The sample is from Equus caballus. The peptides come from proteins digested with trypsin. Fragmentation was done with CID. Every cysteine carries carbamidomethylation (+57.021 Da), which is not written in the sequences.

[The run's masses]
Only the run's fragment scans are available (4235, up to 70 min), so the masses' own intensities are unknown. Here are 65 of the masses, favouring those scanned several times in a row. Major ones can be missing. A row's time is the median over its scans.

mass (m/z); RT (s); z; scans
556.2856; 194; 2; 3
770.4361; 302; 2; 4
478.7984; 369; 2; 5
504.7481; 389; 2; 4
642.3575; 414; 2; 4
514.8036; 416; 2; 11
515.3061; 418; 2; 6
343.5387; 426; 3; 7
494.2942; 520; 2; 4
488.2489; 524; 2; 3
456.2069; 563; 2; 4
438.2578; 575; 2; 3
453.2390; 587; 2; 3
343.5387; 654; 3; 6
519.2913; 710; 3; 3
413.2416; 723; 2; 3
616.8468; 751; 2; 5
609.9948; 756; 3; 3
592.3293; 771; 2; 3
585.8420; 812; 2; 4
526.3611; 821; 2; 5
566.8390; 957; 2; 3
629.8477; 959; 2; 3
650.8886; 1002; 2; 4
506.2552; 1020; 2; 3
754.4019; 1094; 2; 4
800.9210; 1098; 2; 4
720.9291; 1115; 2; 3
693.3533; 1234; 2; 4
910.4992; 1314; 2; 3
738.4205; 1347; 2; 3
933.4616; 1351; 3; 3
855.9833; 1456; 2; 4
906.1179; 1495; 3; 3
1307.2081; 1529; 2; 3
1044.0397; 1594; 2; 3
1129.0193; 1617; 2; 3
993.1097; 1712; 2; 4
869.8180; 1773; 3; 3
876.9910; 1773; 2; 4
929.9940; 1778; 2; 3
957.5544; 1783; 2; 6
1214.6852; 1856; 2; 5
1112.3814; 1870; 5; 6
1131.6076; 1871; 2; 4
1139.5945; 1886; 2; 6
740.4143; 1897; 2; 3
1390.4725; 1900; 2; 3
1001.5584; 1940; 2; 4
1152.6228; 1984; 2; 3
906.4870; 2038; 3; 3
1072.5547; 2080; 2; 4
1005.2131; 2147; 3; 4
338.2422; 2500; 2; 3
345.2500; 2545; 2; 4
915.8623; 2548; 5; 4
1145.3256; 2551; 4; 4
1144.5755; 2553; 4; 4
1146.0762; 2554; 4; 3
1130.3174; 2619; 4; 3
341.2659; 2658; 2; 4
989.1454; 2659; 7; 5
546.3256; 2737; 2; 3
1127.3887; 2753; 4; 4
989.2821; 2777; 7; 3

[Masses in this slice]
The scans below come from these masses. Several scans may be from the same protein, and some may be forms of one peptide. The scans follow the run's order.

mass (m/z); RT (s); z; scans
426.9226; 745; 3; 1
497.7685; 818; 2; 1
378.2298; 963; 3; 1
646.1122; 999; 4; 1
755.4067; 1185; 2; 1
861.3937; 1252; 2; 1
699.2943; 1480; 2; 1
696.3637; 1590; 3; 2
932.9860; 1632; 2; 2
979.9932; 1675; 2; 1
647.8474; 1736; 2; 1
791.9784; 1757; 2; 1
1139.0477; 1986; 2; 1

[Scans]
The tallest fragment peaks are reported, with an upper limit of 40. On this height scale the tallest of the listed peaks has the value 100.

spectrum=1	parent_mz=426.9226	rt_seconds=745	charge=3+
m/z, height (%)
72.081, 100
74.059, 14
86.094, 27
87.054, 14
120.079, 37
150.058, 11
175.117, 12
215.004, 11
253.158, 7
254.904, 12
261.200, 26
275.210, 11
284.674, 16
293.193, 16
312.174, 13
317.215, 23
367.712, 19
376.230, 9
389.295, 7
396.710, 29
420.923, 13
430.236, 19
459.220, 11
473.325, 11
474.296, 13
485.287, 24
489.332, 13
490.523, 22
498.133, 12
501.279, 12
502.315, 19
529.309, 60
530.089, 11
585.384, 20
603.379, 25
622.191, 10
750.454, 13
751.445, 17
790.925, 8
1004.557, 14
Interpreted peaks: [(74.059, "y1²⁺"), (275.210, "y2"), (489.332, "y4"), (603.379, "y5"), (750.454, "y6"), (430.236, "b4"), (529.309, "b5"), (1004.557, "b9"), (293.193, "y5-H2O²⁺"), (420.923, "parent-H2O³⁺"), (72.081, "immonium V"), (86.094, "immonium L/I"), (87.054, "immonium N"), (120.079, "immonium F")]
Best hit: RATTVFNTLKK (confidence 0.98)
Source protein: Sperm equatorial segment protein 1 (SPESP1, A0A3Q2HFA8)

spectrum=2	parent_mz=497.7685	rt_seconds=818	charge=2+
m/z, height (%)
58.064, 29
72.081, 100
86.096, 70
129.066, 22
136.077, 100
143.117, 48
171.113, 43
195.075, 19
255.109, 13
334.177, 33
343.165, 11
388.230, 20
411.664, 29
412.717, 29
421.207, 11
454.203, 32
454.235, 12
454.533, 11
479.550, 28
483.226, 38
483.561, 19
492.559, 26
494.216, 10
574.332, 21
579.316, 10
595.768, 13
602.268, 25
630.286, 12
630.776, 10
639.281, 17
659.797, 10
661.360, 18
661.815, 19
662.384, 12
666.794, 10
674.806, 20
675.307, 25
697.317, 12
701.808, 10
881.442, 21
Interpreted peaks: [(574.332, "y5"), (661.360, "y6"), (412.717, "y7²⁺"), (171.113, "b2"), (334.177, "b3"), (421.207, "b4"), (143.117, "a2"), (72.081, "immonium V"), (136.077, "immonium Y")]
Best hit: VAYSVDGRK (confidence 0.90)
Source protein: Milk fat globule EGF and factor V/VIII domain containing (MFGE8, F7B0S3)

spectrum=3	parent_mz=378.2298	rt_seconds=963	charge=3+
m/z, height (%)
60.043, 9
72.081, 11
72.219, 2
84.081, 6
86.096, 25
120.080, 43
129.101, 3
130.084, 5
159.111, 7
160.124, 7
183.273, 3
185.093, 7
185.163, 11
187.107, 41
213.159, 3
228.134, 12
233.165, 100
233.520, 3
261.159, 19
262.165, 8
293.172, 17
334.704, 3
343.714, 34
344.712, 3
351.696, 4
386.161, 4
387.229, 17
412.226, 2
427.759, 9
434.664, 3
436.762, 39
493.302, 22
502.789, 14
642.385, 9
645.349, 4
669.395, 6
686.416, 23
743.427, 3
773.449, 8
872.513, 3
Interpreted peaks: [(686.416, "y6"), (343.714, "y6²⁺"), (773.449, "y7"), (387.229, "y7²⁺"), (872.513, "y8"), (436.762, "y8²⁺"), (493.302, "y9²⁺"), (261.159, "b2"), (129.101, "y1-H2O"), (130.084, "y1-NH3"), (669.395, "y6-NH3"), (334.704, "y6-H2O²⁺"), (427.759, "y8-H2O²⁺"), (233.165, "a2"), (159.111, "int. VS-CO"), (185.093, "int. SP"), (185.163, "int. IV-CO"), (187.107, "int. VS"), (213.159, "int. IV"), (228.134, "int. NL"), (60.043, "immonium S"), (72.081, "immonium V"), (84.081, "immonium K-NH3"), (86.096, "immonium L/I"), (120.080, "immonium F")]
Best hit: FIVSPSNLKK (confidence 0.90)
Source protein: LRRC37A/B like protein 1 C-terminal domain-containing protein (LOC100063851, A0A9L0T5T2)

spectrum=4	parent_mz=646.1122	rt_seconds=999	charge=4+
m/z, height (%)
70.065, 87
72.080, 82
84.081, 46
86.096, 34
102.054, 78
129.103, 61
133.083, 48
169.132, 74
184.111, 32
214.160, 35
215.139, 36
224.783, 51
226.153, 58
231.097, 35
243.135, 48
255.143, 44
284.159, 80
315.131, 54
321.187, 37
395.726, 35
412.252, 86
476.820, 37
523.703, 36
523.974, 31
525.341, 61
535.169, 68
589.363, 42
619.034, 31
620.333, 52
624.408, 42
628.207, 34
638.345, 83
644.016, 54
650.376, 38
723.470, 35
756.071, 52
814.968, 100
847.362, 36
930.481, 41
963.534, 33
Interpreted peaks: [(412.252, "y4"), (525.341, "y5"), (624.408, "y6"), (723.470, "y7"), (814.968, "y15²⁺"), (243.135, "b2"), (129.103, "y1-H2O"), (215.139, "a2"), (70.065, "immonium P"), (72.080, "immonium V"), (84.081, "immonium K-NH3"), (86.096, "immonium L/I"), (102.054, "immonium E")]
Best hit: IEAEREPKPEPKPVEEVVLPPAK (confidence 0.90)
Source protein: Glyceraldehyde-3-phosphate dehydrogenase (GAPDHS, A0A3Q2LU41)

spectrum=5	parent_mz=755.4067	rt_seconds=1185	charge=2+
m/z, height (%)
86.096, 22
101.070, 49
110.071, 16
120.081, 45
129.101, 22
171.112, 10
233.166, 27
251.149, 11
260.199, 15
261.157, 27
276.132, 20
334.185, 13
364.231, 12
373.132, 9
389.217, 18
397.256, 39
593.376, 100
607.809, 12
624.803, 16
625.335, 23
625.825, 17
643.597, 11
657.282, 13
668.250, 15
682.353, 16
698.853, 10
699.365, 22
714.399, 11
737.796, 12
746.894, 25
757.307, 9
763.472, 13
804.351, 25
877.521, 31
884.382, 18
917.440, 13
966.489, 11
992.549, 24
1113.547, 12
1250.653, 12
Interpreted peaks: [(260.199, "y2"), (397.256, "y3"), (593.376, "y5"), (763.472, "y7"), (877.521, "y8"), (992.549, "y9"), (625.335, "y11²⁺"), (698.853, "y12²⁺"), (261.157, "b2"), (389.217, "b3"), (804.351, "b7"), (917.440, "b8"), (1113.547, "b10"), (682.353, "b12²⁺"), (129.101, "y1-H2O"), (233.166, "a2"), (746.894, "parent-NH3²⁺"), (171.112, "int. GI"), (251.149, "int. HL"), (276.132, "int. FQ"), (334.185, "int. PVH"), (373.132, "int. QED"), (86.096, "immonium L/I"), (101.070, "immonium Q"), (110.071, "immonium H"), (120.081, "immonium F")]
Best hit: LFQEDNGIPVHLK (confidence 0.99)
Source protein: Cytochrome c oxidase subunit 7A2, mitochondrial (COX7A2, A0A9L0RJM5)

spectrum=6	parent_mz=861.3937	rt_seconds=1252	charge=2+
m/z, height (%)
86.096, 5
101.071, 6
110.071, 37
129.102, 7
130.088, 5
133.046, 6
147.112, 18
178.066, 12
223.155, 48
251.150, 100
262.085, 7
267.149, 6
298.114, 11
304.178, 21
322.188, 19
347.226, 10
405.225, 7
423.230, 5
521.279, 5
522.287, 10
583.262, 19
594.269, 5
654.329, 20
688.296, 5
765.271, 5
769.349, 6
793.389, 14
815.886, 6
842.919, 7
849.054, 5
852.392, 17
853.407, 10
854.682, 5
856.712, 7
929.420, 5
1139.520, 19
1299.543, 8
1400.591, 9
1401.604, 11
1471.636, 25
Interpreted peaks: [(147.112, "y1"), (347.226, "y3"), (654.329, "y5"), (769.349, "y6"), (1139.520, "y9"), (1299.543, "y10"), (1400.591, "y11"), (1471.636, "y12"), (251.150, "b2"), (322.188, "b3"), (423.230, "b4"), (583.262, "b5"), (793.389, "b7"), (129.102, "y1-H2O"), (130.088, "y1-NH3"), (304.178, "b3-H2O"), (405.225, "b4-H2O"), (223.155, "a2"), (852.392, "parent-H2O²⁺"), (262.085, "int. TC"), (86.096, "immonium L/I"), (110.071, "immonium H"), (1401.604, "y11+i")]
Best hit: HLATCPLCDFCSLK (confidence 0.99)
Source protein: Acrosin-binding protein (ACRBP, A0A9L0R2I4)

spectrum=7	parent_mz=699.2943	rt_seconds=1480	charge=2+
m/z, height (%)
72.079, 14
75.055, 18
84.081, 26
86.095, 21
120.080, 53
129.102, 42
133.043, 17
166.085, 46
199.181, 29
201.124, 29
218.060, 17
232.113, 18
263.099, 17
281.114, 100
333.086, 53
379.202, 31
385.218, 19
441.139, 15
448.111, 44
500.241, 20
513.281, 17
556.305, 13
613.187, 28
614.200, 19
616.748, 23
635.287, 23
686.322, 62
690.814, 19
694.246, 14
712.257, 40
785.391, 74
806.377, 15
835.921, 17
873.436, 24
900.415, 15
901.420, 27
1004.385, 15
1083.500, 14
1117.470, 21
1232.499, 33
Interpreted peaks: [(166.085, "y1"), (281.114, "y2"), (441.139, "y3"), (613.187, "y5"), (712.257, "y6"), (385.218, "b3"), (500.241, "b4"), (686.322, "b5"), (785.391, "b6"), (900.415, "b7"), (1117.470, "b9"), (1232.499, "b10"), (616.748, "b10²⁺"), (263.099, "y2-H2O"), (694.246, "y6-H2O"), (201.124, "a2"), (218.060, "int. GC"), (333.086, "int. DGC"), (448.111, "int. DGCD"), (72.079, "immonium V"), (86.095, "immonium L/I"), (120.080, "immonium F"), (133.043, "immonium C(cam)")]
Best hit: DLRDWVDGCDF (confidence 0.99)
Source protein: Sperm acrosome membrane-associated protein 3 (SPACA3, F7AAD0)

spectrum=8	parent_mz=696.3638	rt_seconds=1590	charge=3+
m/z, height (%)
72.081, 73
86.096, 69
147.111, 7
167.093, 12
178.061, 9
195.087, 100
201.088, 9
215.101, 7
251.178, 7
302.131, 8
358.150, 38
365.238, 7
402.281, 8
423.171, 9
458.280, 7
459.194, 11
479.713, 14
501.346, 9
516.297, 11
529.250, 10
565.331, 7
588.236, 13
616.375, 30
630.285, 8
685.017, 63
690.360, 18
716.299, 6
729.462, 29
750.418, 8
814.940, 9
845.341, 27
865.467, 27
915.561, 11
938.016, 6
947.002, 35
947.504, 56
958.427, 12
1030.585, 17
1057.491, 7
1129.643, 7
Interpreted peaks: [(147.111, "y1"), (402.281, "y3"), (501.346, "y4"), (251.178, "y4²⁺"), (616.375, "y5"), (729.462, "y6"), (365.238, "y6²⁺"), (915.561, "y8"), (458.280, "y8²⁺"), (1030.585, "y9"), (1129.643, "y10"), (565.331, "y10²⁺"), (750.418, "y14²⁺"), (814.940, "y15²⁺"), (865.467, "y16²⁺"), (947.002, "y17²⁺"), (195.087, "b2"), (358.150, "b3"), (459.194, "b4"), (588.236, "b5"), (716.299, "b7"), (845.341, "b8"), (423.171, "b8²⁺"), (958.427, "b9"), (479.713, "b9²⁺"), (1057.491, "b10"), (529.250, "b10²⁺"), (630.285, "b12²⁺"), (167.093, "a2"), (690.360, "parent-H2O³⁺"), (201.088, "int. AE"), (215.101, "int. VD"), (302.131, "int. VDS"), (72.081, "immonium V"), (86.096, "immonium L/I"), (947.504, "y17²⁺+i")]
Best hit: GHYTEGAELVDSVLDVVRK (confidence 0.99)
Source protein: Tubulin beta chain (TUBB4A, A0A3Q2H3R5)

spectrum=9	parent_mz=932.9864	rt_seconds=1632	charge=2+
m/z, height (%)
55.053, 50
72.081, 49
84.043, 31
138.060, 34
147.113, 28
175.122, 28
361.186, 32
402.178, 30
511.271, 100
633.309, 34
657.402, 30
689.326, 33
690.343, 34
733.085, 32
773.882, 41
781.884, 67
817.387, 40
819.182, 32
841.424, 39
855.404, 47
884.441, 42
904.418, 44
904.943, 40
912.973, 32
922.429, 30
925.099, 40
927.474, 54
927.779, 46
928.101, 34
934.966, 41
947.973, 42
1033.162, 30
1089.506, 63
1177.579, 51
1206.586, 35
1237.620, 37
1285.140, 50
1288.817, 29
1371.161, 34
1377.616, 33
Interpreted peaks: no ion series assigned
Best hit: no confident match

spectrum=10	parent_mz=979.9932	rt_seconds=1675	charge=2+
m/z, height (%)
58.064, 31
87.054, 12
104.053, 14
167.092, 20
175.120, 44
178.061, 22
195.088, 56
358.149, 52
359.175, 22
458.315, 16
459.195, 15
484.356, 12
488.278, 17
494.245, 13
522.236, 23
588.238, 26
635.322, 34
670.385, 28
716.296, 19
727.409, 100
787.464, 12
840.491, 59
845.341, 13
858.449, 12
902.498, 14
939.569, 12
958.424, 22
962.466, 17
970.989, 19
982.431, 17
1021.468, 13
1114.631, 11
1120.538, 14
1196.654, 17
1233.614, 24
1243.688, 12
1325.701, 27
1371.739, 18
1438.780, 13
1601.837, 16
Compared with scan 8, this peptide measures about 128.10 Da lighter. The peaks in common include scan 8's b2, b3, b4, b5, b7, b8 and b9. Moved by the same mass: scan 8's y5 to 488.278 (y4 here), y8 to 787.464 (y7 here), y9 to 902.498 (y8 here).
Interpreted peaks: [(175.120, "y1"), (488.278, "y4"), (787.464, "y7"), (902.498, "y8"), (1114.631, "y10"), (1243.688, "y11"), (1371.739, "y13"), (1601.837, "y15"), (195.088, "b2"), (358.149, "b3"), (459.195, "b4"), (588.238, "b5"), (716.296, "b7"), (845.341, "b8"), (958.424, "b9"), (167.092, "a2"), (970.989, "parent-H2O²⁺")]
Best hit: GHYTEGAELVDSVLDVVR (confidence 0.99)
Source protein: Tubulin beta chain (TUBB4A, A0A3Q2H3R5)

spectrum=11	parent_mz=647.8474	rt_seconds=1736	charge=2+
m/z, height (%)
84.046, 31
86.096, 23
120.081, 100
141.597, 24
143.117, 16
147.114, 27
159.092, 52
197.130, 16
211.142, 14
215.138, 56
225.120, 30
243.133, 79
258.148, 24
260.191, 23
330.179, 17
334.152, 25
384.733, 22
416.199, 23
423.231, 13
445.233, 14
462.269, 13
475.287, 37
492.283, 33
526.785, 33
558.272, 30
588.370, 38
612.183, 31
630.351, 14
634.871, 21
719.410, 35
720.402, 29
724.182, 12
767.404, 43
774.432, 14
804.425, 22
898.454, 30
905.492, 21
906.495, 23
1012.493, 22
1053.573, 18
Interpreted peaks: [(147.114, "y1"), (475.287, "y4"), (588.370, "y5"), (719.410, "y6"), (905.492, "y7"), (526.785, "y8²⁺"), (243.133, "b2"), (258.148, "y2-NH3"), (225.120, "b2-H2O"), (558.272, "b4-H2O"), (215.138, "a2"), (86.096, "immonium L/I"), (120.081, "immonium F"), (159.092, "immonium W"), (906.495, "y7+i")]
Best hit: ELFWMLSLQK (confidence 0.99)
Source protein: Izumo sperm-oocyte fusion 1 (IZUMO1, A0A3Q2KUM8)

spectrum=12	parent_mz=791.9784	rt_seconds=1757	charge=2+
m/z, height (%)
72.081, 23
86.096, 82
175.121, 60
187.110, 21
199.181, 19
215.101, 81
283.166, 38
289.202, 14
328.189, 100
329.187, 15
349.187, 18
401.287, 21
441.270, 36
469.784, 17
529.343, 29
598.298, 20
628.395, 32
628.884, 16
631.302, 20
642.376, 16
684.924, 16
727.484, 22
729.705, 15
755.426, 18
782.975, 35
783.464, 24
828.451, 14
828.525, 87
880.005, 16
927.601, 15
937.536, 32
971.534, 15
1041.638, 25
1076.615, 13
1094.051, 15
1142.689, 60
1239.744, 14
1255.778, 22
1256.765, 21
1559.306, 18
Interpreted peaks: [(175.121, "y1"), (401.287, "y3"), (529.343, "y4"), (727.484, "y6"), (828.525, "y7"), (927.601, "y8"), (1041.638, "y9"), (1142.689, "y10"), (1255.778, "y11"), (628.395, "y11²⁺"), (684.924, "y12²⁺"), (215.101, "b2"), (328.189, "b3"), (441.270, "b4"), (755.426, "b7"), (937.536, "b9-H2O"), (187.110, "a2"), (782.975, "parent-H2O²⁺"), (783.464, "parent-NH3²⁺"), (72.081, "immonium V"), (86.096, "immonium L/I")]
Best hit: DVILTNVTVVQLLR (confidence 0.99)
Source protein: Glyceraldehyde-3-phosphate dehydrogenase (GAPDHS, A0A3Q2LU41)

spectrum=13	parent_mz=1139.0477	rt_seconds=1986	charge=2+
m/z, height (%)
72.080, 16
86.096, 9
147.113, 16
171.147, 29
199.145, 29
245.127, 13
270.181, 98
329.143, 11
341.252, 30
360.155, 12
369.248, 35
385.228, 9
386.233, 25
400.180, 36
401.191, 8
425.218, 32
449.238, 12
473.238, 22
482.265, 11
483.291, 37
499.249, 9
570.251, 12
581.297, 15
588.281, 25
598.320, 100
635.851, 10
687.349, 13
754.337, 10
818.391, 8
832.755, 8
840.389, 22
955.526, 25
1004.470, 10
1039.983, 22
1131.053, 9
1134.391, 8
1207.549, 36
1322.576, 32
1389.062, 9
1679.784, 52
Interpreted peaks: [(147.113, "y1"), (425.218, "y3"), (588.281, "y4"), (687.349, "y5"), (818.391, "y6"), (1207.549, "y9"), (1322.576, "y10"), (1679.784, "y13"), (840.389, "y13²⁺"), (1004.470, "y16²⁺"), (1039.983, "y17²⁺"), (199.145, "b2"), (270.181, "b3"), (369.248, "b4"), (483.291, "b5"), (598.320, "b6"), (955.526, "b9"), (581.297, "b6-NH3"), (171.147, "a2"), (341.252, "a4"), (245.127, "int. PF"), (329.143, "int. VND"), (360.155, "int. DPF"), (400.180, "int. AVND"), (473.238, "int. DPFI"), (72.080, "immonium V"), (86.096, "immonium L/I")]
Best hit: VVAVNDPFIDPEYMVYMFK (confidence 0.99)
Source protein: Glyceraldehyde-3-phosphate dehydrogenase (GAPDHS, A0A3Q2LU41)

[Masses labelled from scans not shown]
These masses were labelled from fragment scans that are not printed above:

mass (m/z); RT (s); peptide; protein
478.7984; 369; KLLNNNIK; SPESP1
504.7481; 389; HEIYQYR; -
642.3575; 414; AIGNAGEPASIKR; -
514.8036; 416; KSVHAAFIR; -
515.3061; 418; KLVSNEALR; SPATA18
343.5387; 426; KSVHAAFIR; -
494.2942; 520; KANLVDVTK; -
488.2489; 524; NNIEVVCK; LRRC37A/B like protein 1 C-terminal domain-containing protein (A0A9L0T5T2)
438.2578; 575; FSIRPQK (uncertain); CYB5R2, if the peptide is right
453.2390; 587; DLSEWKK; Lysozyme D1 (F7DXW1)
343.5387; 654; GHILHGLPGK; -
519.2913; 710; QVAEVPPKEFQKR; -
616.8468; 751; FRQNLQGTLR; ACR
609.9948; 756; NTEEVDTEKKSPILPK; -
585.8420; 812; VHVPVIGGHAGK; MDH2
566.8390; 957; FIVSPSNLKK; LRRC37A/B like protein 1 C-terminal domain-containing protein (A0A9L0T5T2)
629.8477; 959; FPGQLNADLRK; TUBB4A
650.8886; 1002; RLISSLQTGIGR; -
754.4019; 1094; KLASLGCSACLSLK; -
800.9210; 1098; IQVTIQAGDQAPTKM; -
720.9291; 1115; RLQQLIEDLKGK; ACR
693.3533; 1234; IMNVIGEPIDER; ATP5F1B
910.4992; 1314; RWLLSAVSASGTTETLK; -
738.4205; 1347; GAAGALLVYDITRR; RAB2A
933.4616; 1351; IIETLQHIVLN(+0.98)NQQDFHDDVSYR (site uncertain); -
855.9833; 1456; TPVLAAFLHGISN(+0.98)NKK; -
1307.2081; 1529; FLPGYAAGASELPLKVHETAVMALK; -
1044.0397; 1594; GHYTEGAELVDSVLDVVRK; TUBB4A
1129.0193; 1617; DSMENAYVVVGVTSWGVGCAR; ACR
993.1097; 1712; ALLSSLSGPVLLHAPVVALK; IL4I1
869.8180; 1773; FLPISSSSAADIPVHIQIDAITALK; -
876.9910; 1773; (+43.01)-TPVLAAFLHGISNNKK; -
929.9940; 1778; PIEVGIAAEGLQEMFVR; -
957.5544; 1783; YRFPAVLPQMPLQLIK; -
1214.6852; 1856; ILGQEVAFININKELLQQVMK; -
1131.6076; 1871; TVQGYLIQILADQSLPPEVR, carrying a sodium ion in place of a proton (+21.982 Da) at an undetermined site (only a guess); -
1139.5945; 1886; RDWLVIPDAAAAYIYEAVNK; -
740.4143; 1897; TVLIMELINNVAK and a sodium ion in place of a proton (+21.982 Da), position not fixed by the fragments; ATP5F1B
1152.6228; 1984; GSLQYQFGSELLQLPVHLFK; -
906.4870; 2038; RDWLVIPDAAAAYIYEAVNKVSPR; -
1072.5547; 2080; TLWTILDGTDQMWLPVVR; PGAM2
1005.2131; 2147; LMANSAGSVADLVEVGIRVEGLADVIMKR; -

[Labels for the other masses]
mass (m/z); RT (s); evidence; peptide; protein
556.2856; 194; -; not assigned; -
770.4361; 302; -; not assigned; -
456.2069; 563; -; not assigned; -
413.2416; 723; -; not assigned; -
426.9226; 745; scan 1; RATTVFNTLKK; SPESP1
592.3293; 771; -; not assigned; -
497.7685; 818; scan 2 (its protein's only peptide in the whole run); VAYSVDGRK; MFGE8 (rests on one peptide)
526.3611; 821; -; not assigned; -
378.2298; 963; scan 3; FIVSPSNLKK; LRRC37A/B like protein 1 C-terminal domain-containing protein (A0A9L0T5T2)
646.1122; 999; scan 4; IEAEREPKPEPKPVEEVVLPPAK; GAPDHS
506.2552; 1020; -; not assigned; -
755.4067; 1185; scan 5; LFQEDNGIPVHLK; COX7A2
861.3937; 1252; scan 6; HLATCPLCDFCSLK; ACRBP
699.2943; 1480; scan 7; DLRDWVDGCDF; SPACA3
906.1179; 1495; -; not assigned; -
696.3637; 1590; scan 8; GHYTEGAELVDSVLDVVRK; TUBB4A
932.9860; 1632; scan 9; not assigned; -
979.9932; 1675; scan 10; GHYTEGAELVDSVLDVVR; TUBB4A
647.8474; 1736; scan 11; ELFWMLSLQK; IZUMO1
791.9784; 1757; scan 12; DVILTNVTVVQLLR; GAPDHS
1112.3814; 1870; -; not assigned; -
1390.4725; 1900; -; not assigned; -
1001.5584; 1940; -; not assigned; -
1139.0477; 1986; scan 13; VVAVNDPFIDPEYMVYMFK; GAPDHS
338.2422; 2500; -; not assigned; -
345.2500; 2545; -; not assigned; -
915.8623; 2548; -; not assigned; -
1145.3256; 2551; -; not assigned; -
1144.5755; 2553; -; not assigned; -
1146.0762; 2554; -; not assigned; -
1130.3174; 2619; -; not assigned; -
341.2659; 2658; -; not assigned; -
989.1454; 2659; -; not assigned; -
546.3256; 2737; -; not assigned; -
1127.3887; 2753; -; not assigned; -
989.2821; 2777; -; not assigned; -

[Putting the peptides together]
- Scans 4, 12 and 13: 3 peptides of Glyceraldehyde-3-phosphate dehydrogenase (GAPDHS, A0A3Q2LU41). These scans cover residues 5-18, 34-56 and 89-107 of its 396 residues.
- Scans 8 and 10: 2 peptides of Tubulin beta chain (TUBB4A, A0A3Q2H3R5). These scans cover residues 104-122 of its 424 residues.